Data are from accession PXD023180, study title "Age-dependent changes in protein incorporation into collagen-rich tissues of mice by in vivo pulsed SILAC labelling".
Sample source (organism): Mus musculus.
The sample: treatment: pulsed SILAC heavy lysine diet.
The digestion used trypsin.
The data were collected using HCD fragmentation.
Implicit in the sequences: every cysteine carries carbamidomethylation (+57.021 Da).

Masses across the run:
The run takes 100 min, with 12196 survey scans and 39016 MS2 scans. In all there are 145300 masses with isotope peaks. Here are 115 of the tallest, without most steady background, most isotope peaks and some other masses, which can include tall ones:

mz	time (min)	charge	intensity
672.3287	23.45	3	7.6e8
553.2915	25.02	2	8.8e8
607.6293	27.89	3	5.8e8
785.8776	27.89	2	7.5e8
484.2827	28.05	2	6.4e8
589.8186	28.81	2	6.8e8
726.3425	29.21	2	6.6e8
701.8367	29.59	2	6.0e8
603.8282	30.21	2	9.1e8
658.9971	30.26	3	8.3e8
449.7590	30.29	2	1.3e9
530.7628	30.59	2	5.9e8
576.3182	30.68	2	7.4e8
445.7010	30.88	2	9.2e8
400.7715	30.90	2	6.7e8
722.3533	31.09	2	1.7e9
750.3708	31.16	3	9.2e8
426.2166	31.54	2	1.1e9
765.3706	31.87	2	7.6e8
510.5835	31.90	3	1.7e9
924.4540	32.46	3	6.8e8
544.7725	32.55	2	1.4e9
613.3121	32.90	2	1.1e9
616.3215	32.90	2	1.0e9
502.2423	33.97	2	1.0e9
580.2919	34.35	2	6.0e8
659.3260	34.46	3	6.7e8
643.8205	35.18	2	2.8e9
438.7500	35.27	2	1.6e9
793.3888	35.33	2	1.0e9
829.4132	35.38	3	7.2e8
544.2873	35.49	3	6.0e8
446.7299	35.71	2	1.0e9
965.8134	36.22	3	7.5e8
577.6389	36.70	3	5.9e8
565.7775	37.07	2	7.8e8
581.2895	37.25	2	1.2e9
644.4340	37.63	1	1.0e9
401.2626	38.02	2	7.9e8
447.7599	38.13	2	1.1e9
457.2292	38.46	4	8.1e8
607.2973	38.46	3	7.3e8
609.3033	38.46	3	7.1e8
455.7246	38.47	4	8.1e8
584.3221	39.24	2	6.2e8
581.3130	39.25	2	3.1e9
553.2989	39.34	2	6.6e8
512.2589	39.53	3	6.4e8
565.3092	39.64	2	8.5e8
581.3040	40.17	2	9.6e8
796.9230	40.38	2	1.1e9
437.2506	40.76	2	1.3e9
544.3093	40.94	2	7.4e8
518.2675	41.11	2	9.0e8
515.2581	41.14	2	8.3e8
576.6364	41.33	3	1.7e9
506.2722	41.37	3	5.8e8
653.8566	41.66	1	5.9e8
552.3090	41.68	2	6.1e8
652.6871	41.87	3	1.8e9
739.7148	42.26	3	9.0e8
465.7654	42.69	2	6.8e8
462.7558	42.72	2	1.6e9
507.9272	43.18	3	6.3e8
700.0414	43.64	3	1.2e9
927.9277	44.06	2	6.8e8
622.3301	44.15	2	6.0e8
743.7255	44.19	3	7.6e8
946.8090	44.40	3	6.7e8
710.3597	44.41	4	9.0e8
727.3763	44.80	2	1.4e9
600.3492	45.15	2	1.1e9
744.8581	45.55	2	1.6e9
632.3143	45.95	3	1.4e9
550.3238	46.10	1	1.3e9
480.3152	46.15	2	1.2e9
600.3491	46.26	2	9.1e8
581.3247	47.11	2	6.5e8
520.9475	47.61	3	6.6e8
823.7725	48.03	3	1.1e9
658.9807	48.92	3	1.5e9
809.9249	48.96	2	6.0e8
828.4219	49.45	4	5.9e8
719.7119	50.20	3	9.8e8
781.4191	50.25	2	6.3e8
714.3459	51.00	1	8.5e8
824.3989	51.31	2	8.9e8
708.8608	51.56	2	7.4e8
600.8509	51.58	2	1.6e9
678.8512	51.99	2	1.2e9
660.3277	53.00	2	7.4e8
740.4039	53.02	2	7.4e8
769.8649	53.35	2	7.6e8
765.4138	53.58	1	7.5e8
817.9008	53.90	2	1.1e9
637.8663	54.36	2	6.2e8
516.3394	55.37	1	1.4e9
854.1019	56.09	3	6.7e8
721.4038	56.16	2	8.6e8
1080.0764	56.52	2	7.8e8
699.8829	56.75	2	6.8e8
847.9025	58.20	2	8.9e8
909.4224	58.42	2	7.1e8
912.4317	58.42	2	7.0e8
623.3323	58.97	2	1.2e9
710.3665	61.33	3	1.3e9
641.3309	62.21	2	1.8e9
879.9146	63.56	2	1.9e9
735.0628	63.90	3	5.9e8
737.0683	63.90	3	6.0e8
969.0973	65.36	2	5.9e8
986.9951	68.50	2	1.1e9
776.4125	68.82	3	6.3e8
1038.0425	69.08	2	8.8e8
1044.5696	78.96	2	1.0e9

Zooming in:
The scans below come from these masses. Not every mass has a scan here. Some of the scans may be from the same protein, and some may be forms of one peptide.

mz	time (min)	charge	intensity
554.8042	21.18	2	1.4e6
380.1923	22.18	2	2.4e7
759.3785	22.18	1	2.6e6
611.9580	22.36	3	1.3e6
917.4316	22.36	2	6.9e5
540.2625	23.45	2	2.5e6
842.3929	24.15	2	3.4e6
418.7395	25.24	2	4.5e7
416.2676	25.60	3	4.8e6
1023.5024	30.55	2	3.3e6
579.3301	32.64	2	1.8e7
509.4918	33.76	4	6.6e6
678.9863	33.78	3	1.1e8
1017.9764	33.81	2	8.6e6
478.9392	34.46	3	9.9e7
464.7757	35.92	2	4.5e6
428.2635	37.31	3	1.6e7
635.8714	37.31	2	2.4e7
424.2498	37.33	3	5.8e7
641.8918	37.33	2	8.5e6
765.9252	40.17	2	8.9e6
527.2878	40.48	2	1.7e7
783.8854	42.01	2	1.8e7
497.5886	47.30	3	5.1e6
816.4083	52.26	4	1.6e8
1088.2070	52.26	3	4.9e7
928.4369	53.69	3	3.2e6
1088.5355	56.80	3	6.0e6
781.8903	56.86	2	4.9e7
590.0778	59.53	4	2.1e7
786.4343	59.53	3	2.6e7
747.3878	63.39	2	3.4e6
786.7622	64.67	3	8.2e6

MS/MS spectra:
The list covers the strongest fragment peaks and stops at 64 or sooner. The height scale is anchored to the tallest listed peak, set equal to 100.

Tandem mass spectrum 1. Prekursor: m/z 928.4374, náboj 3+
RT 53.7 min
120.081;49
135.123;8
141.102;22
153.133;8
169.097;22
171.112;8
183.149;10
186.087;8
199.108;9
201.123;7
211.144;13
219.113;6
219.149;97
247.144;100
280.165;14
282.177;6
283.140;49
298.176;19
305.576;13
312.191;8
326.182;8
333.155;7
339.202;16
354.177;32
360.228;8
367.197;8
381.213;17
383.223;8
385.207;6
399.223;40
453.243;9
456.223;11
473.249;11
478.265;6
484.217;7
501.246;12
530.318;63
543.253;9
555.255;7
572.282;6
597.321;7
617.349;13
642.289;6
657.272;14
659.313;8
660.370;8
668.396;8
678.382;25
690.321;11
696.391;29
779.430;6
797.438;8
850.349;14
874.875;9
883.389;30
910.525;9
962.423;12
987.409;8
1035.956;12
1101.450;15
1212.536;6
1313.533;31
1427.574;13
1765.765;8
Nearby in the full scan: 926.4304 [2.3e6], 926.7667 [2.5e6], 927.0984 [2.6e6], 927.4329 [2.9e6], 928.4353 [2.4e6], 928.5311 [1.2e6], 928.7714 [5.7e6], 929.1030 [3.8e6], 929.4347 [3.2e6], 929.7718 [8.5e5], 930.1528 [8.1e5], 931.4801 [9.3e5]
Explained peaks: y1 at 153.133, y2 at 282.177, y3 at 383.223, y4 at 543.253, y5 at 690.321, y6 at 850.349, y7 at 987.409, y8 at 1101.450, y10 at 1313.533, y10^2 at 657.272, y11 at 1427.574, y14 at 1765.765, y14^2 at 883.389, y16^2 at 962.423, y17^2 at 1035.956, y21^2 at 1212.536, b2 at 247.144, b3 at 360.228, y1-H2O at 135.123, y14-NH3^2 at 874.875, a2 at 219.149, int(PA-CO) at 141.102, int(PA) at 169.097, int(LP-CO) at 183.149, int(AN) at 186.087, int(LP) at 211.144, int(AF) at 219.113, int(SPL-H2O) at 280.165, int(PAN) at 283.140, int(SPL) at 298.176, int(NAF) at 333.155, int(PLQ) at 339.202, int(PANA) at 354.177, int(PLQN) at 453.243, int(PANAF) at 501.246, int(PANAFA) at 572.282, Imm-F at 120.081
Match: FVLPANAFASPLQNPDNHCFCTEK[Label:13C(6)]
Estimated probability: 0.99
Source protein: Platelet glycoprotein 4 (Cd36, Q08857)

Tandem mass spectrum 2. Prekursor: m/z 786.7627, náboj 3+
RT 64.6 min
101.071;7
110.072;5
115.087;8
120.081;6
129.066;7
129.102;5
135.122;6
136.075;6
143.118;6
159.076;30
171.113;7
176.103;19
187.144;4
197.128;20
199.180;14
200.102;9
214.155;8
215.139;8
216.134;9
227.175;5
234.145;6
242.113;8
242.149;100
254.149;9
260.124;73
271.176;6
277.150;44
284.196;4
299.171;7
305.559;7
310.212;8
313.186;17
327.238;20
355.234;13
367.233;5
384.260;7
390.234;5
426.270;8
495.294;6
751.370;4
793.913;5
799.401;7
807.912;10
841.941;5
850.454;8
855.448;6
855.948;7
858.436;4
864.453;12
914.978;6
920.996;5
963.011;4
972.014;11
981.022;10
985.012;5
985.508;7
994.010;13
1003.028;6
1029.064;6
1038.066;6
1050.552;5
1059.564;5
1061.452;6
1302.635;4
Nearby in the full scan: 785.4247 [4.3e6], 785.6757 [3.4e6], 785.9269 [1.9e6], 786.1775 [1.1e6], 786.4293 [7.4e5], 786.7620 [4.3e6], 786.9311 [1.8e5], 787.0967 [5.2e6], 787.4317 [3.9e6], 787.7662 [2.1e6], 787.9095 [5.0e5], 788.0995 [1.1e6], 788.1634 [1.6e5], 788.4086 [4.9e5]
Explained peaks: y1 at 176.103, y2 at 277.150, y3 at 390.234, b2 at 129.066, b3 at 242.149, b4 at 355.234, b16^2 at 864.453, y1-NH3 at 159.076, y2-NH3 at 260.124, y13-NH3^2 at 793.913, y14-NH3^2 at 858.436, y15-NH3^2 at 914.978, y17-NH3^2 at 994.010, y18-NH3^2 at 1050.552, b6-H2O at 495.294, b16-H2O^2 at 855.448, a2 at 101.071, a3 at 214.155, a4 at 327.238, int(GL-CO) at 143.118, int(GL) at 171.113, int(TL-CO) at 187.144, int(TL-H2O) at 197.128, int(LL-CO) at 199.180, int(AQ) at 200.102, int(TL) at 215.139, int(LL) at 227.175, int(GLL) at 284.196, int(LAQ) at 313.186, int(LAQL) at 426.270, b16-H2O^2 13C at 855.948
Match: AGLLGTLEEMRDEKLAQLITR[Deamidated]
Estimated probability: 0.40
Also possible: something else (0.60)
Source protein: Myosin-4 (Myh4, Q5SX39), if the peptide is right

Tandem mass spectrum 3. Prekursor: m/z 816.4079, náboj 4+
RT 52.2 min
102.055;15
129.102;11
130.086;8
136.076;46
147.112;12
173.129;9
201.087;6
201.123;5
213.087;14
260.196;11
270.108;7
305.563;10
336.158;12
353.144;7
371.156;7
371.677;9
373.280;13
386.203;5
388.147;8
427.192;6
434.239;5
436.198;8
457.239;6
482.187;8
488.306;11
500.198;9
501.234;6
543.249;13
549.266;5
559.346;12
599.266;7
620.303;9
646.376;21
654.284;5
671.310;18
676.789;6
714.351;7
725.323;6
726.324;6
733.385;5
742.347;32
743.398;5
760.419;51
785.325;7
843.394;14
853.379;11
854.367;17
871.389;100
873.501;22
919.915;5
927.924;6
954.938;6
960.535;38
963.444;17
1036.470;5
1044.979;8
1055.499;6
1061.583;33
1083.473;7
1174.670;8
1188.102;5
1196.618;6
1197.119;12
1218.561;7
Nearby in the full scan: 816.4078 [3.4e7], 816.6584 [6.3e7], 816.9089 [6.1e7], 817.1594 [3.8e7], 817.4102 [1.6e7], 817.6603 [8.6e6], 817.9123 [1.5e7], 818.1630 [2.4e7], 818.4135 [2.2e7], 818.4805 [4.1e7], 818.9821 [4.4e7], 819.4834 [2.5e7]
Explained peaks: y1 at 147.112, y2 at 260.196, y3 at 373.280, y4 at 488.306, y5 at 559.346, y6 at 646.376, y7 at 760.419, y8 at 873.501, y9 at 960.535, y10 at 1061.583, y11 at 1174.670, y23^2 at 1196.618, b4 at 543.249, b5 at 671.310, b5^2 at 336.158, b6 at 742.347, b6^2 at 371.677, b7 at 871.389, b7^2 at 436.198, b9 at 1083.473, b17^2 at 927.924, b18^2 at 963.444, b19^2 at 1044.979, y1-H2O at 129.102, y1-NH3 at 130.086, y7-NH3 at 743.398, y23-NH3^2 at 1188.102, b5-NH3 at 654.284, b6-NH3 at 725.323, b7-H2O at 853.379, b7-NH3 at 854.367, b7-H2O^2 at 427.192, b12-H2O^2 at 676.789, b13-H2O^2 at 726.324, b18-NH3^2 at 954.938, b19-NH3^2 at 1036.470, a6 at 714.351, a7 at 843.394, int(SL-CO) at 173.129, int(AE) at 201.087, int(SL) at 201.123, int(PD) at 213.087, int(PDG) at 270.108, int(PDGT) at 371.156, int(ADKA) at 386.203, int(NSAD) at 388.147, int(KAAY) at 434.239, int(PDGTE) at 500.198, int(PDGTEV) at 599.266, Imm-E at 102.055, Imm-Y at 136.076, y23^2 13C at 1197.119
Match: QREEQAEPDGTEVADKAAYLTSLNSADLLK
Estimated probability: 0.99
Source protein: Myosin-4 (Myh4, Q5SX39)

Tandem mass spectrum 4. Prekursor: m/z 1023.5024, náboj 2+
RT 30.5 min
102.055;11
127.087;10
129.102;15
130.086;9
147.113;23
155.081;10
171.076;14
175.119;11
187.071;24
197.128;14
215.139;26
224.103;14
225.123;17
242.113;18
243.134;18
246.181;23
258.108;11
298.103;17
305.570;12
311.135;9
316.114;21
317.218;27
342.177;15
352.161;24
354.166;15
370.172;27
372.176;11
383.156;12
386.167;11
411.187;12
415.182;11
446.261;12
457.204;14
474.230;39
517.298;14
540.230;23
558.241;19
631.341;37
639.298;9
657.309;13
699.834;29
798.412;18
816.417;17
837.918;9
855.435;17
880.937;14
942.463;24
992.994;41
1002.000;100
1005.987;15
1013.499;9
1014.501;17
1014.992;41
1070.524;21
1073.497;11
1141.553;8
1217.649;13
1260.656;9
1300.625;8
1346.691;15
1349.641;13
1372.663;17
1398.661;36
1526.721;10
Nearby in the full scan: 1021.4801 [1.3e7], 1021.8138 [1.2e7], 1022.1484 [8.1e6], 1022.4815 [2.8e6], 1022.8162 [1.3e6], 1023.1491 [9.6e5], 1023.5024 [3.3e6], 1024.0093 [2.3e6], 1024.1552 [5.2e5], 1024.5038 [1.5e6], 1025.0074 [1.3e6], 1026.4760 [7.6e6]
Explained peaks: y1 at 147.113, y2 at 246.181, y3 at 317.218, y4 at 446.261, y5 at 517.298, y6 at 631.341, y11 at 1260.656, y15^2 at 837.918, b2 at 243.134, b3 at 372.176, b5 at 558.241, b6 at 657.309, y1-H2O at 129.102, y1-NH3 at 130.086, y12-NH3 at 1372.663, b2-H2O at 225.123, b3-H2O at 354.166, b4-H2O at 411.187, b5-H2O at 540.230, b6-H2O at 639.298, a1 at 102.055, a2 at 215.139, precursor-H2O^2 at 1014.501, precursor-NH3^2 at 1014.992, int(EG) at 187.071, int(EQ) at 258.108, int(EGE-H2O) at 298.103, int(EGE) at 316.114, int(NAEA) at 386.167, int(EGEV) at 415.182
Match: ELEGEVESEQKR[Deamidated]NAEAVK
Estimated probability: 0.90
Source protein: Myosin-2 (Myh2, G3UW82)

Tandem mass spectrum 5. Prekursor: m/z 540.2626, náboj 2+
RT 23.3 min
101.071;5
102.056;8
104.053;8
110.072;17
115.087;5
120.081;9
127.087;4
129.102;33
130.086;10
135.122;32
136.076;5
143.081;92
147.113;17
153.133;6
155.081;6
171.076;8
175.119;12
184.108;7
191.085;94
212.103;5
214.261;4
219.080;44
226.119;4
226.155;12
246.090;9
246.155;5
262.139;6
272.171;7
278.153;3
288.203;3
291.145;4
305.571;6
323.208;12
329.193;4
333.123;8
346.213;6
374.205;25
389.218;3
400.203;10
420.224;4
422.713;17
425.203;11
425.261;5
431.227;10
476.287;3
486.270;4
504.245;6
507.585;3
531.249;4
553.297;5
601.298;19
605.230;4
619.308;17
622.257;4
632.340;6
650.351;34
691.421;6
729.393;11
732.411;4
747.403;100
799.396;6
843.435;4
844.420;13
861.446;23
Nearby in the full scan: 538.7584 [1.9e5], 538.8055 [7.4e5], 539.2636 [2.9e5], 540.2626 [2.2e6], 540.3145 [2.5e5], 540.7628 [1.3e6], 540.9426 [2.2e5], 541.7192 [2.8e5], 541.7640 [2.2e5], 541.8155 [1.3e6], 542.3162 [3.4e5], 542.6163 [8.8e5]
Explained peaks: y1 at 147.113, y2 at 262.139, y3 at 425.203, y4 at 553.297, y5 at 650.351, y6 at 747.403, y6^2 at 374.205, y7 at 861.446, y7^2 at 431.227, b2 at 219.080, b3 at 333.123, y1-H2O at 129.102, y1-NH3 at 130.086, y5-H2O at 632.340, y6-H2O at 729.393, y7-H2O at 843.435, y7-NH3 at 844.420, y7-NH3^2 at 422.713, a2 at 191.085, int(NP-CO) at 184.108, int(NP) at 212.103, int(PK) at 226.155, int(MN) at 246.090, int(PPK) at 323.208, int(PKY) at 389.218, int(PPKY) at 486.270, int(PKYD) at 504.245, int(PPKYD) at 601.298, Imm-M at 104.053, Imm-Y at 136.076
Match: SMNPPKYDK
Estimated probability: 0.99
Source protein: Myosin-4 (Myh4, Q5SX39)

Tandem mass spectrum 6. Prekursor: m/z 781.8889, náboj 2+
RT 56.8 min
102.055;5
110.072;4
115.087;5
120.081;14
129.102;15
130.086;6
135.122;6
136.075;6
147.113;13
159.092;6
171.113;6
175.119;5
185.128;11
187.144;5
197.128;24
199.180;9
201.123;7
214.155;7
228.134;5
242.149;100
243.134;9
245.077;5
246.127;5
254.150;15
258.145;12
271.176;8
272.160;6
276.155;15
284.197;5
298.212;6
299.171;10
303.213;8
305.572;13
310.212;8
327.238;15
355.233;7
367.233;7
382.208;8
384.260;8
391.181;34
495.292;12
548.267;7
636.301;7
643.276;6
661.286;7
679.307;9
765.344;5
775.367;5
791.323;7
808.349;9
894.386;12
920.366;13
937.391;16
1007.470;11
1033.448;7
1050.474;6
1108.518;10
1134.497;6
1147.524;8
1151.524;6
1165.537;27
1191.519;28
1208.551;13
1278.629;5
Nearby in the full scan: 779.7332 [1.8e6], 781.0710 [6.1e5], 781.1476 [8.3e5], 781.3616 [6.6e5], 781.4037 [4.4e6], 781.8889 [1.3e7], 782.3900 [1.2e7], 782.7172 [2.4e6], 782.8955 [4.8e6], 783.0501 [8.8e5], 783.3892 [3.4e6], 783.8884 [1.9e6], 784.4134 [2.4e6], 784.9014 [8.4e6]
Explained peaks: y1 at 147.113, y2 at 276.155, y3 at 391.181, y4 at 548.267, y5 at 679.307, y6 at 808.349, y7 at 937.391, y8 at 1050.474, y9 at 1151.524, y10 at 1208.551, b3 at 242.149, b4 at 355.233, y1-H2O at 129.102, y1-NH3 at 130.086, y2-H2O at 258.145, y6-NH3 at 791.323, y7-NH3 at 920.366, y8-NH3 at 1033.448, y9-NH3 at 1134.497, y10-NH3 at 1191.519, b6-H2O at 495.292, a3 at 214.155, a4 at 327.238, int(GL) at 171.113, int(LE) at 243.134, int(DE) at 245.077, int(LGT-H2O) at 254.150, int(LGT) at 272.160, int(GLL) at 284.197, Imm-E at 102.055
Match: AGLLGTLEEMR[Deamidated]DEK
Estimated probability: 0.90
Source protein: Myosin-4 (Myh4, Q5SX39)

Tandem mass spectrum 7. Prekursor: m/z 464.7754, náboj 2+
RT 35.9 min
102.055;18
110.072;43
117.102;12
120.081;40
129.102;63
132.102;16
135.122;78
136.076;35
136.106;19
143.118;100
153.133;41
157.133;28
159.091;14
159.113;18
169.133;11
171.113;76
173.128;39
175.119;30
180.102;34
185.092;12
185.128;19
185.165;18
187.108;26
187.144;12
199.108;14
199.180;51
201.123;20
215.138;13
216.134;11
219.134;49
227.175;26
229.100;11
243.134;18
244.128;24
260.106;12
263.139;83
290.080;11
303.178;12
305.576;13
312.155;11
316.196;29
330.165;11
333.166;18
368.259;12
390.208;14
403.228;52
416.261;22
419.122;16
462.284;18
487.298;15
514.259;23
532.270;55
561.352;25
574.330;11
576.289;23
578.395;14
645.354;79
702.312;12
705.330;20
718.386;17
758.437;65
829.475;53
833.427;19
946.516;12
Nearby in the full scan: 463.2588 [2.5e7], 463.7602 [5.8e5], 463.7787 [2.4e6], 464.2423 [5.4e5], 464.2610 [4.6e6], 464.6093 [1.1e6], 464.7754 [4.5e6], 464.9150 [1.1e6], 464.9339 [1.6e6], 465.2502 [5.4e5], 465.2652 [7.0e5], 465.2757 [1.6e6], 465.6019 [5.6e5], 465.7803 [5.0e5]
Explained peaks: y1 at 153.133, y2 at 316.196, y3 at 403.228, y4 at 532.270, y5 at 645.354, y6 at 758.437, y7 at 829.475, b2 at 171.113, y1-H2O at 135.122, y1-NH3 at 136.106, y4-H2O at 514.259, a2 at 143.118, int(IES-H2O) at 312.155, int(IES) at 330.165, Imm-E at 102.055, Imm-Y at 136.076
Match: VAIIESYK[Label:13C(6)]
Estimated probability: 0.99
Source protein: Platelet glycoprotein 4 (Cd36, Q08857)

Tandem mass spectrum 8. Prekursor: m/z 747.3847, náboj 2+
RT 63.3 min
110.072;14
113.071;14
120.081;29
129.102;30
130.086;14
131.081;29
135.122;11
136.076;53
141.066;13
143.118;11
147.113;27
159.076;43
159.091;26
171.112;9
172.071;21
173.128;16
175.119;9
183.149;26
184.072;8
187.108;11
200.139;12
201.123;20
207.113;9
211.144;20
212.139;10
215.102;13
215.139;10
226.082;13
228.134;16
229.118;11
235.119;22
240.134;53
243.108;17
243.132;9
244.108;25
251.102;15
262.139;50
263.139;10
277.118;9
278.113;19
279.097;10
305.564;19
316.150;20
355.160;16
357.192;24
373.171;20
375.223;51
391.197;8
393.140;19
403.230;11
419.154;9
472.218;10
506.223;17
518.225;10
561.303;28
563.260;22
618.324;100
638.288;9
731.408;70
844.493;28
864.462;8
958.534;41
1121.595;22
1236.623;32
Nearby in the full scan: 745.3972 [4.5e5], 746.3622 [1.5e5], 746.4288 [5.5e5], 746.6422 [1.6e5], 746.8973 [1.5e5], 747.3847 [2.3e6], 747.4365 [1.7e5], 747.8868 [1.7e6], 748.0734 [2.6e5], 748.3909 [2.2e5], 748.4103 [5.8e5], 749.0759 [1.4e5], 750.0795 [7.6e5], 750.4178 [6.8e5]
Explained peaks: y1 at 147.113, y2 at 262.139, y3 at 375.223, y4 at 561.303, y5 at 618.324, y6 at 731.408, y7 at 844.493, y8 at 958.534, y9 at 1121.595, y10 at 1236.623, b2 at 159.076, b4 at 373.171, y1-H2O at 129.102, y1-NH3 at 130.086, b2-H2O at 141.066, b3-H2O at 240.134, b4-H2O at 355.160, b5-H2O at 518.225, a2 at 131.081, int(IG-CO) at 143.118, int(IG) at 171.112, int(TV-CO) at 173.128, int(VD-CO) at 187.108, int(NI-CO) at 200.139, int(TV) at 201.123, int(VD) at 215.102, int(NI) at 228.134, int(LD) at 229.118, int(GW) at 244.108, int(DY-CO) at 251.102, int(YN) at 278.113, int(DY) at 279.097, int(TVD) at 316.150, int(IGW) at 357.192, int(YNI) at 391.197, int(DYN) at 393.140, int(GWLD) at 472.218, int(DYNI) at 506.223, Imm-Y at 136.076, Imm-W at 159.091
Match: GTVDYNIIGWLDK
Estimated probability: 0.99
Source protein: Myosin-4 (Myh4, Q5SX39)

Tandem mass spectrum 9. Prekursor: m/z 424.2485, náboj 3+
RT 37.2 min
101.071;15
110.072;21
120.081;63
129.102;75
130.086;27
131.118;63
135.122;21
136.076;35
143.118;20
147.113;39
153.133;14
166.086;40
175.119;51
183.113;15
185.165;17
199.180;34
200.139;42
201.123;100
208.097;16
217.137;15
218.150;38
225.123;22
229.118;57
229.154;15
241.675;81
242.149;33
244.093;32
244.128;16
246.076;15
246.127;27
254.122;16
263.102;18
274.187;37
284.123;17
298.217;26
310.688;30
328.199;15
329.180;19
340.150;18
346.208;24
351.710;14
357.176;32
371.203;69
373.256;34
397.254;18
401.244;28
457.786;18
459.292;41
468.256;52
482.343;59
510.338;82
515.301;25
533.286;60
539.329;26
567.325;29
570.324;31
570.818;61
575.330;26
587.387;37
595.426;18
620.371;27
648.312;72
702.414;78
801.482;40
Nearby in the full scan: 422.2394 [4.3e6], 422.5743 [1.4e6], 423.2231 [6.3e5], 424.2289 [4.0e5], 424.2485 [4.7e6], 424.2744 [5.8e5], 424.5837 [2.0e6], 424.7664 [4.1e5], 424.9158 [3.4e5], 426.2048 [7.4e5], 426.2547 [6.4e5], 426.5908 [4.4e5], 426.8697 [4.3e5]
Explained peaks: y1 at 147.113, y2 at 218.150, y3 at 346.208, y4 at 459.292, y5 at 587.387, y6 at 702.414, y6^2 at 351.710, y7 at 801.482, y7^2 at 401.244, y8^2 at 457.786, y9^2 at 515.301, b2 at 242.149, b3 at 357.176, y1-H2O at 129.102, y1-NH3 at 130.086, y2-H2O at 200.139, y2-NH3 at 201.123, y3-H2O at 328.199, y10-H2O^2 at 570.324, y10-NH3^2 at 570.818, b2-NH3 at 225.123, b3-NH3 at 340.150, a3 at 329.180, Imm-Q at 101.071
Match: LQDLVDKLQAK
Estimated probability: 0.99
Source protein: Myosin-2 (Myh2, G3UW82) (or a close relative)

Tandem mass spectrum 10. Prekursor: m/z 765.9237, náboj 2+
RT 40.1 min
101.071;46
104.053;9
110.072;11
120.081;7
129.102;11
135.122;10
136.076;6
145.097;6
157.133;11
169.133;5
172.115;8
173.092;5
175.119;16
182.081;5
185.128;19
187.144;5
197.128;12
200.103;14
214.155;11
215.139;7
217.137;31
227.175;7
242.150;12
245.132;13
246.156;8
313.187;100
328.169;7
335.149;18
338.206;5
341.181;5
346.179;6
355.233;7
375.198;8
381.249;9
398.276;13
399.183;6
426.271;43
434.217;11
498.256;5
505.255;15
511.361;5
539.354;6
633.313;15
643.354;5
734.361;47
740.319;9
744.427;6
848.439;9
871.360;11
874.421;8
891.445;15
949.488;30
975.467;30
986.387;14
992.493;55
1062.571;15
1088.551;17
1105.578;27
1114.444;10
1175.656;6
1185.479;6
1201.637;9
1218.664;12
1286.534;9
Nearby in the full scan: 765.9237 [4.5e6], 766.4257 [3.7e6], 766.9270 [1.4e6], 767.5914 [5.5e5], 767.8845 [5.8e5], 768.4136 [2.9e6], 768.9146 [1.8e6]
Explained peaks: y1 at 175.119, y2 at 335.149, y3 at 434.217, y4 at 505.255, y5 at 633.313, y6 at 734.361, y7 at 891.445, y8 at 992.493, y9 at 1105.578, y10 at 1218.664, b2 at 185.128, b3 at 313.187, b4 at 426.271, b5 at 539.354, y7-NH3 at 874.421, y8-NH3 at 975.467, y9-NH3 at 1088.551, y10-NH3 at 1201.637, a2 at 157.133, a4 at 398.276, a5 at 511.361, int(IT-CO) at 187.144, int(IT-H2O) at 197.128, int(AQ) at 200.103, int(QL-CO) at 214.155, int(IT) at 215.139, int(LI) at 227.175, int(QL) at 242.150, int(QLI) at 355.233, Imm-Q at 101.071
Match: LAQLITR[Deamidated]TQAVCR
Estimated probability: 0.45
Also possible: LAQIITR[Deamidated]TQAVCR (0.45)
I/L variants: identical fragment masses.
Source protein: Myosin-4 (Myh4, Q5SX39) (or a close relative)

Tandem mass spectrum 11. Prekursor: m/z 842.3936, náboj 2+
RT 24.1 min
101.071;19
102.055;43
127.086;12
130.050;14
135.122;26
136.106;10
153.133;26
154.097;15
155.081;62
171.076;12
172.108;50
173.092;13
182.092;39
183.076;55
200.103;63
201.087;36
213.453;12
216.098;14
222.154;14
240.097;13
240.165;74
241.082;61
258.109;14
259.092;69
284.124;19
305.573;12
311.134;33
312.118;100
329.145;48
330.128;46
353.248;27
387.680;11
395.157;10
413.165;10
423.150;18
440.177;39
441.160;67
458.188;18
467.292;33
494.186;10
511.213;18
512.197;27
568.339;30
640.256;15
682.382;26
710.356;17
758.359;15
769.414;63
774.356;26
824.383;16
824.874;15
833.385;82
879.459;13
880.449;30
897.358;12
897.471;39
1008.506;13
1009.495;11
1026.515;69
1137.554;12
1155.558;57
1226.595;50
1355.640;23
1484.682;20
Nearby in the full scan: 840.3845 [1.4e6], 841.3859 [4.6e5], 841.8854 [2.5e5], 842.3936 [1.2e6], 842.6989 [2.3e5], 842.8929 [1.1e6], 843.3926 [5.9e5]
Explained peaks: y1 at 153.133, y2 at 240.165, y3 at 353.248, y4 at 467.292, y5 at 568.339, y6 at 682.382, y7 at 769.414, y8 at 897.471, y9 at 1026.515, y10 at 1155.558, y11 at 1226.595, y12 at 1355.640, y13 at 1484.682, b2 at 200.103, b3 at 329.145, b4 at 458.188, y1-H2O at 135.122, y1-NH3 at 136.106, y2-H2O at 222.154, y8-H2O at 879.459, y8-NH3 at 880.449, y9-H2O at 1008.506, y9-NH3 at 1009.495, y10-H2O at 1137.554, b2-H2O at 182.092, b2-NH3 at 183.076, b3-H2O at 311.134, b3-NH3 at 312.118, b4-H2O at 440.177, b4-NH3 at 441.160, b5-H2O at 511.213, b5-NH3 at 512.197, b6-H2O at 640.256, b8-H2O at 897.358, a1 at 101.071, a2 at 172.108, precursor-H2O^2 at 833.385, int(AE-CO) at 173.092, int(AE) at 201.087, int(QS) at 216.098, int(EQ-H2O) at 240.097, int(EE-H2O) at 241.082, int(EQ) at 258.109, int(EE) at 259.092, int(AEE) at 330.128, Imm-E at 102.055
Match: QAEEAEEQSNTNLSK[Label:13C(6)]
Estimated probability: 0.99
Source protein: Myosin-2 (Myh2, G3UW82)

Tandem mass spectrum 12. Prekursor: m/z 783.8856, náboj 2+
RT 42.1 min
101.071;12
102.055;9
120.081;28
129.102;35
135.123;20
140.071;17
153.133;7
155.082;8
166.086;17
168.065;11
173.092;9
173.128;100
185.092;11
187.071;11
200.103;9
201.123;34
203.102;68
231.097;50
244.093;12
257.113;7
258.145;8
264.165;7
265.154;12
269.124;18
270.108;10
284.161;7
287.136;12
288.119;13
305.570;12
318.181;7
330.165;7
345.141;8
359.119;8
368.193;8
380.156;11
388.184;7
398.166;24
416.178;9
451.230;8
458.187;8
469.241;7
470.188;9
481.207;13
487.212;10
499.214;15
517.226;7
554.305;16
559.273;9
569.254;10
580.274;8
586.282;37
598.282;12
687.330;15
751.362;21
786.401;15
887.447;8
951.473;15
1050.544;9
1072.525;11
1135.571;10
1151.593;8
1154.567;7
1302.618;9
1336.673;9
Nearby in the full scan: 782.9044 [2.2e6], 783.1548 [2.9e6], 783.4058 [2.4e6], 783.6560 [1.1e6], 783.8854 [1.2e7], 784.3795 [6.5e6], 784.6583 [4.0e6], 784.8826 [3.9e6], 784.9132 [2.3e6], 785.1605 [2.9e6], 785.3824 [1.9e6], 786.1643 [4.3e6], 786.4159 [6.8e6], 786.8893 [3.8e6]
Explained peaks: y1 at 166.086, y2 at 265.154, y6 at 751.362, y8 at 951.473, y9 at 1050.544, y10 at 1151.593, y13 at 1336.673, b2 at 231.097, b3 at 288.119, b4 at 345.141, b5 at 416.178, b6 at 517.226, b13 at 1302.618, b3-H2O at 270.108, b5-H2O at 398.166, b6-H2O at 499.214, b7-H2O at 598.282, a2 at 203.102, a5 at 388.184, int(EGG) at 244.093, int(GGAT) at 287.136, int(DDQ) at 359.119, int(DDQV) at 458.187, int(KDDQ) at 487.212, Imm-Q at 101.071, Imm-E at 102.055, Imm-F at 120.081
Match: TEGGATVTVKDDQVF
Estimated probability: 0.99
Source protein: Myosin-4 (Myh4, Q5SX39)

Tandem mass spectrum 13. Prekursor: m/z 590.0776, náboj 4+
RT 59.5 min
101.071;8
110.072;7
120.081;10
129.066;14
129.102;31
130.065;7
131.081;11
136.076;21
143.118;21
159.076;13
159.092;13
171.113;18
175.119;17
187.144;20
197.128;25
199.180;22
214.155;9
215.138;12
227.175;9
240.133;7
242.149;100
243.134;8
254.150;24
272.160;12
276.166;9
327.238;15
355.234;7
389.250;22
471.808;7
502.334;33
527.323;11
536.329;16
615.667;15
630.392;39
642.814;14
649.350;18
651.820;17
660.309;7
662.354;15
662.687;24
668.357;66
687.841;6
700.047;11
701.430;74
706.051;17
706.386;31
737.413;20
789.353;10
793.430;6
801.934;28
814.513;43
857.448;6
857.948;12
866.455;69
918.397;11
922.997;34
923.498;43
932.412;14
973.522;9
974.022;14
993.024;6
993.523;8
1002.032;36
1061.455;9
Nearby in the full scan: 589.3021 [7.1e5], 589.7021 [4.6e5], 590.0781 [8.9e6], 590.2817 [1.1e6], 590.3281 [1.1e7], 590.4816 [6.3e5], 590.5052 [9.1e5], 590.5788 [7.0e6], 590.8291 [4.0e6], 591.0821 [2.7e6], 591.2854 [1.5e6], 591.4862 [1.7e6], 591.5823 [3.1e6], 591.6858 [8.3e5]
Explained peaks: y1 at 175.119, y2 at 276.166, y3 at 389.250, y4 at 502.334, y5 at 630.392, y6 at 701.430, y7 at 814.513, y8^2 at 471.808, y9^2 at 536.329, y12^2 at 737.413, y13^2 at 801.934, y14^2 at 866.455, y15^2 at 922.997, y15^3 at 615.667, y16^2 at 973.522, y16^3 at 649.350, y17^2 at 1002.032, y17^3 at 668.357, y18^3 at 706.051, b2 at 129.066, b3 at 242.149, b4 at 355.234, y9-H2O^2 at 527.323, y14-H2O^2 at 857.448, y14-NH3^2 at 857.948, y17-H2O^2 at 993.024, y17-NH3^2 at 993.523, a2 at 101.071, a3 at 214.155, a4 at 327.238, int(GT-CO) at 131.081, int(GL-CO) at 143.118, int(GT) at 159.076, int(GL) at 171.113, int(TL-CO) at 187.144, int(TL-H2O) at 197.128, int(LL-CO) at 199.180, int(TL) at 215.138, int(LL) at 227.175, int(LE) at 243.134, int(LGT-H2O) at 254.150, int(LGT) at 272.160, y18^3 13C at 706.386, y15^2 13C at 923.498, y16^2 13C at 974.022
Match: AGLLGTLEEMRDEKLAQLITR
Estimated probability: 0.99
Source protein: Myosin-4 (Myh4, Q5SX39)

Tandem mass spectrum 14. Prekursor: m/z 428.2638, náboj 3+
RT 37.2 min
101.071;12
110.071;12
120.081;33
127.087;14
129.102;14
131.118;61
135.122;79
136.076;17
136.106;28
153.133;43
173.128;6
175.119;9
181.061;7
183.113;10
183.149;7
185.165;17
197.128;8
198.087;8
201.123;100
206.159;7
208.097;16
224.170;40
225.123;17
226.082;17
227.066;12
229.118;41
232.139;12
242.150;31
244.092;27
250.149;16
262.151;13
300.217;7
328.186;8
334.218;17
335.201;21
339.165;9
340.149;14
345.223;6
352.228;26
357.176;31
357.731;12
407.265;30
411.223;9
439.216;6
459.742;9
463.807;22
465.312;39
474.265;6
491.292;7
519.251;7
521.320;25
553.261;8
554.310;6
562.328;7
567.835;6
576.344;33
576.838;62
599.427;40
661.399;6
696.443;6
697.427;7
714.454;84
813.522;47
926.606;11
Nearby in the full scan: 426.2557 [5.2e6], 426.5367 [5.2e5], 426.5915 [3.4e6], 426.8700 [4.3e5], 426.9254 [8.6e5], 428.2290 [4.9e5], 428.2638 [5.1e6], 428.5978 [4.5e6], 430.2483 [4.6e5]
Relative to scan 9, this peptide measures about 12.05 Da heavier. Recurring here: scan 9's b2 and b3. Moved by the same mass, divided by the ion's charge: that scan's y5 to 599.427, y6 to 714.454, y6^2 to 357.731, y7 to 813.522, y7^2 to 407.265.
Explained peaks: y1 at 153.133, y2 at 224.170, y3 at 352.228, y4 at 465.312, y5 at 599.427, y5^2 at 300.217, y6 at 714.454, y6^2 at 357.731, y7 at 813.522, y7^2 at 407.265, y8 at 926.606, y8^2 at 463.807, y9^2 at 521.320, b2 at 242.150, b3 at 357.176, y1-H2O at 135.122, y1-NH3 at 136.106, y2-H2O at 206.159, y3-H2O at 334.218, y3-NH3 at 335.201, y6-H2O at 696.443, y6-NH3 at 697.427, y10-H2O^2 at 576.344, y10-NH3^2 at 576.838, b2-NH3 at 225.123, b3-H2O at 339.165, b3-NH3 at 340.149, int(DL-CO) at 201.123, int(DL) at 229.118, int(QD) at 244.092, int(DK[Label:13C(6)]) at 250.149, int(DLV) at 328.186, int(DK[Label:13C(6)]LQ) at 491.292, Imm-Q at 101.071
Match: LQDLVDK[Label:13C(6)]LQAK[Label:13C(6)]
Estimated probability: 0.99
Source protein: Myosin-2 (Myh2, G3UW82) (or a close relative)

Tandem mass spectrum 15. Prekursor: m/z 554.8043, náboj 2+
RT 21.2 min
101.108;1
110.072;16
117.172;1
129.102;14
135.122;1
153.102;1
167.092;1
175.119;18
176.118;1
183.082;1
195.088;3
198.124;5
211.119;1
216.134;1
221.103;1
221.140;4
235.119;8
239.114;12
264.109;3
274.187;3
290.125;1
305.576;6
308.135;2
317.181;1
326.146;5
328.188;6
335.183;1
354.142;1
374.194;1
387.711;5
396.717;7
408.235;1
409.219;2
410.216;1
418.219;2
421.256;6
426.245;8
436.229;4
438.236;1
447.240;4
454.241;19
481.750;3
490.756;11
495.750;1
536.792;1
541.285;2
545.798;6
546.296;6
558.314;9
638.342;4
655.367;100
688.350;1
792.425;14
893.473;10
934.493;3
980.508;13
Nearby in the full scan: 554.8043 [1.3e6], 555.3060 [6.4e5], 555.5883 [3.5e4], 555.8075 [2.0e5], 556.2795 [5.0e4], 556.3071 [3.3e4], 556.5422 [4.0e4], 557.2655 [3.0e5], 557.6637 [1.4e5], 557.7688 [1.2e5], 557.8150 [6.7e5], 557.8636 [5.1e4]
Explained peaks: y1 at 175.119, y2 at 274.187, y3 at 421.256, y4 at 558.314, y5 at 655.367, y5^2 at 328.188, y6 at 792.425, y6^2 at 396.717, y7 at 893.473, y7^2 at 447.240, y8 at 980.508, y8^2 at 490.756, b2 at 216.134, b3 at 317.181, b4 at 454.241, b6 at 688.350, b7^2 at 418.219, b8 at 934.493, y4-NH3 at 541.285, y5-NH3 at 638.342, y7-H2O^2 at 438.236, y8-H2O^2 at 481.750, b2-H2O at 198.124, b4-H2O at 436.229, a1 at 101.108, a4 at 426.245, precursor-H2O^2 at 545.798, precursor-NH3^2 at 546.296, int(TH-CO) at 211.119, int(TH-H2O) at 221.103, int(HP) at 235.119, int(TH) at 239.114, int(STH-H2O) at 308.135, int(STH) at 326.146, Imm-H at 110.072
Match: KSTHPHFVR
Estimated probability: 0.99
Source protein: Myosin-4 (Myh4, Q5SX39)

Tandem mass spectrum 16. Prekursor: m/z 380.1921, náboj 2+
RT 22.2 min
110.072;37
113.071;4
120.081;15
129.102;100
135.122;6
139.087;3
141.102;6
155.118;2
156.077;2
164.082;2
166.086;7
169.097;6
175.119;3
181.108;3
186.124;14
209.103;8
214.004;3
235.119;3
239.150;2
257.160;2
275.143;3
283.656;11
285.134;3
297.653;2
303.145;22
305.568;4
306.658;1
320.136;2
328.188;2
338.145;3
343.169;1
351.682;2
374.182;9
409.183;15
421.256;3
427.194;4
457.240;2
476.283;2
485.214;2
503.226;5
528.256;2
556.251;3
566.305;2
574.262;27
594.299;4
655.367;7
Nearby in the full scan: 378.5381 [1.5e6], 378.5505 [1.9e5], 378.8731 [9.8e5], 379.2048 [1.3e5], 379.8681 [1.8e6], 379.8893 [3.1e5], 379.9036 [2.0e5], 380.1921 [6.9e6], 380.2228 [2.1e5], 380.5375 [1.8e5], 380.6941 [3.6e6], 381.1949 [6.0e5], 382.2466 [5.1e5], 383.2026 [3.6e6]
Explained peaks: y1 at 166.086, y2 at 303.145, y3 at 374.182, y4 at 503.226, y5 at 574.262, y6^2 at 351.682, b2 at 186.124, b3 at 257.160, b5 at 457.240, b6 at 594.299, b6^2 at 297.653, y2-H2O at 285.134, y4-H2O at 485.214, y5-H2O at 556.251, y6-NH3^2 at 343.169, b2-NH3 at 169.097, b3-H2O at 239.150, a6 at 566.305, int(AH-CO) at 181.108, int(AH) at 209.103, int(EAH-H2O) at 320.136, int(EAH) at 338.145, int(AEAH) at 409.183, Imm-H at 110.072, Imm-F at 120.081
Match: GKAEAHF
Estimated probability: 0.99
Source protein: Myosin-4 (Myh4, Q5SX39) (or a close relative)

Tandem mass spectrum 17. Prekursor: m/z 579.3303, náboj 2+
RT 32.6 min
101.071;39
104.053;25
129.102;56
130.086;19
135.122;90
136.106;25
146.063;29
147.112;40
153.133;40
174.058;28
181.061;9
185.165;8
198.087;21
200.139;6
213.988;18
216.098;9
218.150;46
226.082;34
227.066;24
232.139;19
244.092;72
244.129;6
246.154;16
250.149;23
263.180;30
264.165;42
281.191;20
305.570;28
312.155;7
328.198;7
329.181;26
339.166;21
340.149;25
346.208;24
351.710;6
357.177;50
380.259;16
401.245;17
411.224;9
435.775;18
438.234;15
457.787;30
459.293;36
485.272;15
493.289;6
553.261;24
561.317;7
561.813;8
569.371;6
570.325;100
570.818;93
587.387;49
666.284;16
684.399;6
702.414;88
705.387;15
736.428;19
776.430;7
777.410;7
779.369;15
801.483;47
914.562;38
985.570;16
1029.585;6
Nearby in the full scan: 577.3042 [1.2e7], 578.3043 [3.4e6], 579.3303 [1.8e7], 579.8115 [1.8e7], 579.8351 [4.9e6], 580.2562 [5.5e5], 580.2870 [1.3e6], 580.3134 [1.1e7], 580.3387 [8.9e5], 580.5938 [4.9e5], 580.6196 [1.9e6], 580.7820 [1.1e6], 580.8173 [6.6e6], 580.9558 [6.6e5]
Compared with scan 9, this peptide measures about 113.08 Da lighter. The peaks in common include scan 9's y3, y4, y5, y6, y6^2, y7, y7^2 and y8^2. Moved by the same mass: that scan's b3 to 244.092 (b2 here).
Explained peaks: y1 at 147.112, y2 at 218.150, y3 at 346.208, y4 at 459.293, y5 at 587.387, y6 at 702.414, y6^2 at 351.710, y7 at 801.483, y7^2 at 401.245, y8 at 914.562, y8^2 at 457.787, y9 at 1029.585, b2 at 244.092, b3 at 357.177, y1-H2O at 129.102, y1-NH3 at 130.086, y2-H2O at 200.139, y3-H2O at 328.198, y6-H2O at 684.399, b2-H2O at 226.082, b2-NH3 at 227.066, b3-H2O at 339.166, b3-NH3 at 340.149, b4-H2O at 438.234, b5-H2O at 553.261, a1 at 101.071, a2 at 216.098, a3 at 329.181, precursor-H2O^2 at 570.325, precursor-NH3^2 at 570.818, int(DK) at 244.129, int(DKLQ) at 485.272
Match: QDLVDKLQAK
Estimated probability: 0.99
Source protein: Myosin-2 (Myh2, G3UW82) (or a close relative)

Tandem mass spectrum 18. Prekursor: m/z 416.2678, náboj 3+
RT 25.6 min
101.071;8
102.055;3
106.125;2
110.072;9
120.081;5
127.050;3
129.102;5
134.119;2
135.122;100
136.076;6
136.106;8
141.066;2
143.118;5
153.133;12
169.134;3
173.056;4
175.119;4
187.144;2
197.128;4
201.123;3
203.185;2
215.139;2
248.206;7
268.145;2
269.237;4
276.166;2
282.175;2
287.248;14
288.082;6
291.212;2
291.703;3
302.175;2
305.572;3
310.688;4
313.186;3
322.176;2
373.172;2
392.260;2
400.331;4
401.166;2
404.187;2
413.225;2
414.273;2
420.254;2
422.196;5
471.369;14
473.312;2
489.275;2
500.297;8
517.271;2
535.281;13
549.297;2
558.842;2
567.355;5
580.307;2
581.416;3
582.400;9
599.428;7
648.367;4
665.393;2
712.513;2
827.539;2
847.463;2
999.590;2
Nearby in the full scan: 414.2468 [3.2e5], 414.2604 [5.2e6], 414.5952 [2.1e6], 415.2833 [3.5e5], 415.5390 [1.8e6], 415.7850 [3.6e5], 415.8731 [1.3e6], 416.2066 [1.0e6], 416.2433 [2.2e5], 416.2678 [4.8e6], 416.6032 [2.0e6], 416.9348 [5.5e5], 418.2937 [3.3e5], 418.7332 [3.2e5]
Explained peaks: y1 at 153.133, y2 at 287.248, y3 at 400.331, y4 at 471.369, y5 at 599.428, y6 at 712.513, y7 at 827.539, y7^2 at 414.273, y9 at 999.590, y9^2 at 500.297, y10^2 at 567.355, b2 at 248.206, b4 at 420.254, b5 at 535.281, b5^2 at 268.145, b6 at 648.367, b8 at 847.463, y1-H2O at 135.122, y1-NH3 at 136.106, y2-H2O at 269.237, y5-NH3 at 582.400, y5-NH3^2 at 291.703, y10-NH3^2 at 558.842, b5-H2O at 517.271, a4 at 392.260, int(GDD) at 288.082, int(LQA) at 313.186, int(GDDL) at 401.166, int(K[Label:13C(6)]GDD) at 422.196, Imm-Q at 101.071
Match: LK[Label:13C(6)]GDDLQAIK[Label:13C(6)]K[Label:13C(6)]
Estimated probability: 0.99
Source protein: Heterogeneous nuclear ribonucleoproteins C1/C2 (Hnrnpc, Q9Z204)

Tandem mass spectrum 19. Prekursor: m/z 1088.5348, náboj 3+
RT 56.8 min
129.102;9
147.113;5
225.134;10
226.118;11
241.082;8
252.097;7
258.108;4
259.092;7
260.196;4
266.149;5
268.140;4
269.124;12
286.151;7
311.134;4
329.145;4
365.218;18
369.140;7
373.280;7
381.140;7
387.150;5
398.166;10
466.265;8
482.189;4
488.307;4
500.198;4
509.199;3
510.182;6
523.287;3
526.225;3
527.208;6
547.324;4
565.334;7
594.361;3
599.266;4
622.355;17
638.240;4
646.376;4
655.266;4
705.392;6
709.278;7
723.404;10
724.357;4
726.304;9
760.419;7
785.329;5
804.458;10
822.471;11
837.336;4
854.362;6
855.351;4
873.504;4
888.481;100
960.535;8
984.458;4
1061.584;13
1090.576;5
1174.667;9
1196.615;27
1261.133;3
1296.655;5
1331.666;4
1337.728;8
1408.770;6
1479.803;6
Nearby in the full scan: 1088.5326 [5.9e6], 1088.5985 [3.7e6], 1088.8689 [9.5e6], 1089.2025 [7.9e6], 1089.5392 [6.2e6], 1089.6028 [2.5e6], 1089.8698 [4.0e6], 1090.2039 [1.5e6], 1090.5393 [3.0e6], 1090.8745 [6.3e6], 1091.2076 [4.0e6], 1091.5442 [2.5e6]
Against scan 3, the neutral mass is about 0.98 Da heavier. The peaks in common include that scan's y4, y6, y7, y8, y9, y10, y11 and y23^2.
Explained peaks: y1 at 147.113, y2 at 260.196, y3 at 373.280, y4 at 488.307, y6 at 646.376, y7 at 760.419, y8 at 873.504, y9 at 960.535, y10 at 1061.584, y11 at 1174.667, y12 at 1337.728, y13 at 1408.770, y14 at 1479.803, y15^2 at 804.458, y21^2 at 1090.576, y23^2 at 1196.615, y24^2 at 1261.133, y25^2 at 1296.655, b2 at 286.151, y1-H2O at 129.102, y17-H2O^2 at 888.481, b2-H2O at 268.140, b2-NH3 at 269.124, b3-NH3 at 398.166, b4-H2O at 526.225, b4-NH3 at 527.208, b5-NH3 at 655.266, b6-NH3 at 726.304, b7-H2O at 854.362, b7-NH3 at 855.351, int(EE-H2O) at 241.082, int(EQ) at 258.108, int(EE) at 259.092, int(EQA-H2O) at 311.134, int(EQA) at 329.145, int(EEQ-H2O) at 369.140, int(EEQ) at 387.150, int(PDGTE) at 500.198, int(PDGTEV) at 599.266
Match: QR[Deamidated]EEQAEPDGTEVADKAAYLTSLNSADLLK
Estimated probability: 0.90
Source protein: Myosin-4 (Myh4, Q5SX39)

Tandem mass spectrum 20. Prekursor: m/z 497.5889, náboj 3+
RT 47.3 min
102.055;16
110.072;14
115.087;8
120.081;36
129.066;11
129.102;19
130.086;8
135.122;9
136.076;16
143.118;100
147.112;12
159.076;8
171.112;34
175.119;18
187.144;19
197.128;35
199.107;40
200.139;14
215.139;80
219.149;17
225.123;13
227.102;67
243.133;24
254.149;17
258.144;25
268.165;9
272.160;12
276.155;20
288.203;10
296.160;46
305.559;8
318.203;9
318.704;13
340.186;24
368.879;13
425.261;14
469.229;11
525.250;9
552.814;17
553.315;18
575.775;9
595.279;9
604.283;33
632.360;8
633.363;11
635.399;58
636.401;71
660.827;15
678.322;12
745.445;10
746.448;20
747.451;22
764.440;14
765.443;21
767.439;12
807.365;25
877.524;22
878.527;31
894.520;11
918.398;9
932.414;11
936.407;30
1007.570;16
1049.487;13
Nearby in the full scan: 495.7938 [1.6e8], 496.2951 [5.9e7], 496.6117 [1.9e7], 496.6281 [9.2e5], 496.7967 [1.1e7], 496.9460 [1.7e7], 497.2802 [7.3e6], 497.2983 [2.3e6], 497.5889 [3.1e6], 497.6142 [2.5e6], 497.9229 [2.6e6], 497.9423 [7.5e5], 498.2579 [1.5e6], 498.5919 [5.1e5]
Explained peaks: y1 at 147.112, y2 at 276.155, y5 at 678.322, y6 at 807.365, y7 at 936.407, y8 at 1049.487, y8^2 at 525.250, y9^2 at 575.775, y10^2 at 604.283, y11^2 at 660.827, b2 at 171.112, y1-H2O at 129.102, y1-NH3 at 130.086, y2-H2O at 258.144, y7-H2O at 918.398, y10-H2O^2 at 595.279, a2 at 143.118, int(LGT-H2O) at 254.149, int(LGT) at 272.160, Imm-E at 102.055
Match: GLLGTLEEMRDEK
Estimated probability: 0.99
Source protein: Myosin-4 (Myh4, Q5SX39)

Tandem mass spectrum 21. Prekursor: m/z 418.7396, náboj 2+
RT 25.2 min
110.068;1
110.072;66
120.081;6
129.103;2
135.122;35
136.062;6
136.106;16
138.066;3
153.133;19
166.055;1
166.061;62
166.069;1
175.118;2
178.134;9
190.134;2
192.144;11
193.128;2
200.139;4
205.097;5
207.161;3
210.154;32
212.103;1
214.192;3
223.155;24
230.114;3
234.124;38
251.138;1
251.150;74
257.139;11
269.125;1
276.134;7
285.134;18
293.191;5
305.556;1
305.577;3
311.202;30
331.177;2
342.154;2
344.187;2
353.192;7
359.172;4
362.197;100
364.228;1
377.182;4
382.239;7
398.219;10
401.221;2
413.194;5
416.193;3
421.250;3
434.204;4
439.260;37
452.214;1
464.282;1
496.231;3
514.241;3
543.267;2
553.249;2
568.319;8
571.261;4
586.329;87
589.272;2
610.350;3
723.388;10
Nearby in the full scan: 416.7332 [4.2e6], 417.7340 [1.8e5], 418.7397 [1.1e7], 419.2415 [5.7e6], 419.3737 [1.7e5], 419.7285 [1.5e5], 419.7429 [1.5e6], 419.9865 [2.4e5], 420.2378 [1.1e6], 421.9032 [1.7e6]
Explained peaks: y1 at 153.133, y2 at 210.154, y3 at 311.202, y4 at 382.239, y5 at 439.260, y6 at 586.329, y7 at 723.388, y7^2 at 362.197, b2 at 251.150, b3 at 398.219, y1-H2O at 135.122, y1-NH3 at 136.106, y2-H2O at 192.144, y2-NH3 at 193.128, y3-H2O at 293.191, y4-H2O at 364.228, y5-H2O at 421.250, y6-H2O at 568.319, y7-H2O^2 at 353.192, a2 at 223.155, int(FG) at 205.097, int(GAT-H2O) at 212.103, int(GAT) at 230.114, int(HF-CO) at 257.139, int(FGA) at 276.134, int(HF) at 285.134, int(HFG) at 342.154, int(FGAT) at 377.182, int(HFGA) at 413.194, Imm-H at 110.072, Imm-F at 120.081
Match: IHFGATGK[Label:13C(6)]
Estimated probability: 0.99
Source protein: Myosin-4 (Myh4, Q5SX39) (or a close relative)

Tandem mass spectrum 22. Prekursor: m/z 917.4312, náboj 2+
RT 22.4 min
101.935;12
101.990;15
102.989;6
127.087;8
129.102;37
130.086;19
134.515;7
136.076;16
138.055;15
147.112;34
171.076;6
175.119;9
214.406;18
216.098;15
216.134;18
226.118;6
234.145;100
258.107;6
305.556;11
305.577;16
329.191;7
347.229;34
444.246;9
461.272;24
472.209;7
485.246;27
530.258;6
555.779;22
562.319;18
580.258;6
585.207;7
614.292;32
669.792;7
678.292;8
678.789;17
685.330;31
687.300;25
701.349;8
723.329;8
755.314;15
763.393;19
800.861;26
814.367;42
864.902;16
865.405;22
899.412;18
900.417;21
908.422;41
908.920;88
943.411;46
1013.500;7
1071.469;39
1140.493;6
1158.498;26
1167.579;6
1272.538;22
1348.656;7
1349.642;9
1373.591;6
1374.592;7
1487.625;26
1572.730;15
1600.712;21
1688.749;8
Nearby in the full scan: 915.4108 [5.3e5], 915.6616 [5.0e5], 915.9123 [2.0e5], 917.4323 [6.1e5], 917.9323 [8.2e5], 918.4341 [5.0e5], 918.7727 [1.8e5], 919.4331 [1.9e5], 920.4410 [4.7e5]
Explained peaks: y1 at 147.112, y2 at 234.145, y3 at 347.229, y4 at 461.272, y5 at 562.319, y7 at 763.393, b4 at 485.246, b5 at 614.292, b6 at 685.330, b7 at 814.367, b8 at 943.411, b8^2 at 472.209, b9 at 1071.469, b10 at 1158.498, b11 at 1272.538, b12 at 1373.591, b12^2 at 687.300, b13 at 1487.625, b14 at 1600.712, b14^2 at 800.861, y1-H2O at 129.102, y1-NH3 at 130.086, y2-H2O at 216.134, y4-NH3 at 444.246, b10-H2O at 1140.493, b12-H2O^2 at 678.292, b12-NH3^2 at 678.789, a14 at 1572.730, precursor-H2O^2 at 908.422, precursor-NH3^2 at 908.920, int(QS) at 216.098, int(EQ) at 258.107, b12 13C at 1374.592
Match: RQAEEAEEQSNTNLSK
Estimated probability: 0.99
Source protein: Myosin-2 (Myh2, G3UW82)

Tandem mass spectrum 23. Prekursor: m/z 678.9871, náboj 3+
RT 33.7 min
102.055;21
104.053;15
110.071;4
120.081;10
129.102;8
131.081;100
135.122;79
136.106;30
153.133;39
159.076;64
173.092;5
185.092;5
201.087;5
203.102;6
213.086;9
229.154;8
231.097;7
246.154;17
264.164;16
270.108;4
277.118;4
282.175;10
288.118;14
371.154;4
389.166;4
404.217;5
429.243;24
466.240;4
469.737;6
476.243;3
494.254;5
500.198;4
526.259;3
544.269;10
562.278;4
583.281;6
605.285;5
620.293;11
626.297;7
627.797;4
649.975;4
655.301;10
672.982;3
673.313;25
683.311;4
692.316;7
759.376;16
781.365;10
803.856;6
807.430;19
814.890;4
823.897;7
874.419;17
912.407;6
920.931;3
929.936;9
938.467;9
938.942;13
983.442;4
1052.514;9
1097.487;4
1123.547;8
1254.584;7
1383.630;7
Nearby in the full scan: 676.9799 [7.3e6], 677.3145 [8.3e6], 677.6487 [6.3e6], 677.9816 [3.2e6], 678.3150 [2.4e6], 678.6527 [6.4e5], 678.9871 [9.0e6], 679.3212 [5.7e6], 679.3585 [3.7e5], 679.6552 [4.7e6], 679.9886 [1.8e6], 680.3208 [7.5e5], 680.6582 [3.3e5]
Explained peaks: y1 at 153.133, y2 at 282.175, y3 at 429.243, y4 at 544.269, y5 at 673.313, y6 at 807.430, y6^2 at 404.217, y7 at 938.467, y7^2 at 469.737, y8 at 1052.514, y9 at 1123.547, y9^2 at 562.278, y10 at 1254.584, y10^2 at 627.797, y11 at 1383.630, y11^2 at 692.316, y12^2 at 759.376, y13^2 at 823.897, y14^2 at 874.419, y14^3 at 583.281, y15^2 at 938.942, y15^3 at 626.297, y16^3 at 649.975, b2 at 159.076, b3 at 288.118, b4 at 389.166, b7 at 781.365, b8 at 912.407, b9 at 983.442, b10 at 1097.487, b14^2 at 803.856, y1-H2O at 135.122, y1-NH3 at 136.106, y2-H2O at 264.164, y4-H2O at 526.259, y5-H2O at 655.301, y11-H2O^2 at 683.311, y13-H2O^2 at 814.890, y15-H2O^2 at 929.936, b3-H2O at 270.108, b4-H2O at 371.154, b5-H2O at 500.198, a2 at 131.081, precursor-H2O^3 at 672.982, int(AE-CO) at 173.092, int(AE) at 201.087, int(ET-CO) at 203.102, int(ET-H2O) at 213.086, int(ET) at 231.097, int(FE) at 277.118, int(K[Label:13C(6)]EMA) at 466.240, int(ETEK[Label:13C(6)]) at 494.254, Imm-E at 102.055, Imm-M at 104.053, Imm-F at 120.081
Match: SAETEK[Label:13C(6)]EMANMK[Label:13C(6)]EDFEK[Label:13C(6)]
Estimated probability: 0.99
Source protein: Myosin-4 (Myh4, Q5SX39)

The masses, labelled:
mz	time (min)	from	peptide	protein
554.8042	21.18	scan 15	KSTHPHFVR	Myh4
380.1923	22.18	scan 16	GKAEAHF	Myh4 (or a close relative)
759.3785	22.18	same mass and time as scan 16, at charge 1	GKAEAHF	Myh4 (or a close relative)
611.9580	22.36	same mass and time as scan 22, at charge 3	RQAEEAEEQSNTNLSK	Myh2
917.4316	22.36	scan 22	RQAEEAEEQSNTNLSK	Myh2
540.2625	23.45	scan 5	SMNPPKYDK	Myh4
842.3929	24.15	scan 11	QAEEAEEQSNTNLSK[Label:13C(6)]	Myh2
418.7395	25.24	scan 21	IHFGATGK[Label:13C(6)]	Myh4 (or a close relative)
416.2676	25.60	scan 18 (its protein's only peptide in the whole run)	LK[Label:13C(6)]GDDLQAIK[Label:13C(6)]K[Label:13C(6)]	Hnrnpc (rests on one peptide)
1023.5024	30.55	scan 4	ELEGEVESEQKR[Deamidated]NAEAVK	Myh2
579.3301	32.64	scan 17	QDLVDKLQAK	Myh2 (or a close relative)
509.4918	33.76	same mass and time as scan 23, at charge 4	SAETEK[Label:13C(6)]EMANMK[Label:13C(6)]EDFEK[Label:13C(6)]	Myh4
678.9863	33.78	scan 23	SAETEK[Label:13C(6)]EMANMK[Label:13C(6)]EDFEK[Label:13C(6)]	Myh4
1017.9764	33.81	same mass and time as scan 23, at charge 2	SAETEK[Label:13C(6)]EMANMK[Label:13C(6)]EDFEK[Label:13C(6)]	Myh4
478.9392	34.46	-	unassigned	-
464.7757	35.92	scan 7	VAIIESYK[Label:13C(6)]	Cd36
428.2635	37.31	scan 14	LQDLVDK[Label:13C(6)]LQAK[Label:13C(6)]	Myh2 (or a close relative)
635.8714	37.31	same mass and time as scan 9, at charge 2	LQDLVDKLQAK	Myh2 (or a close relative)
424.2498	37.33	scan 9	LQDLVDKLQAK	Myh2 (or a close relative)
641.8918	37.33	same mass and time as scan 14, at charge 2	LQDLVDK[Label:13C(6)]LQAK[Label:13C(6)]	Myh2 (or a close relative)
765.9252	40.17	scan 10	LAQLITR[Deamidated]TQAVCR (I or L uncertain)	Myh4 (or a close relative)
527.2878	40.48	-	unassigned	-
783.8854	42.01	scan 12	TEGGATVTVKDDQVF	Myh4
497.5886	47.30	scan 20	GLLGTLEEMRDEK	Myh4
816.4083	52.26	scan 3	QREEQAEPDGTEVADKAAYLTSLNSADLLK	Myh4
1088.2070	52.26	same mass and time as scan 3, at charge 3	QREEQAEPDGTEVADKAAYLTSLNSADLLK	Myh4
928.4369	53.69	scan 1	FVLPANAFASPLQNPDNHCFCTEK[Label:13C(6)]	Cd36
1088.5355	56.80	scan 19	QR[Deamidated]EEQAEPDGTEVADKAAYLTSLNSADLLK	Myh4
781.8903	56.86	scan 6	AGLLGTLEEMR[Deamidated]DEK	Myh4
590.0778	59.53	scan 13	AGLLGTLEEMRDEKLAQLITR	Myh4
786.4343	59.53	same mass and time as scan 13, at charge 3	AGLLGTLEEMRDEKLAQLITR	Myh4
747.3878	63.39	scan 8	GTVDYNIIGWLDK	Myh4
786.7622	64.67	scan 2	AGLLGTLEEMRDEKLAQLITR[Deamidated] (only a guess)	Myh4, if the peptide is right

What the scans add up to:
- Scans 1 and 7: 2 peptides of Platelet glycoprotein 4 (Cd36, Q08857). These scans cover residues 224-231 and 293-316 of its 472 residues.
- Scans 3, 5, 6, 8, 10, 12, 13, 15, 16, 19, 20, 21 and 23: 12 peptides of Myosin-4 (Myh4, Q5SX39). These scans cover residues 64-87, 253-260, 371-400, 574-580, 587-599, 667-675, 771-797 and 846-862 of its 1939 residues. 3 of the peptides could also come from a close relative. Scan 2 may belong here too.
- Scans 4, 9, 11, 14, 17 and 22: 5 peptides of Myosin-2 (Myh2, G3UW82). These scans cover residues 1828-1845, 1871-1881 and 1887-1902 of its 1942 residues. 2 of the peptides could also come from a close relative.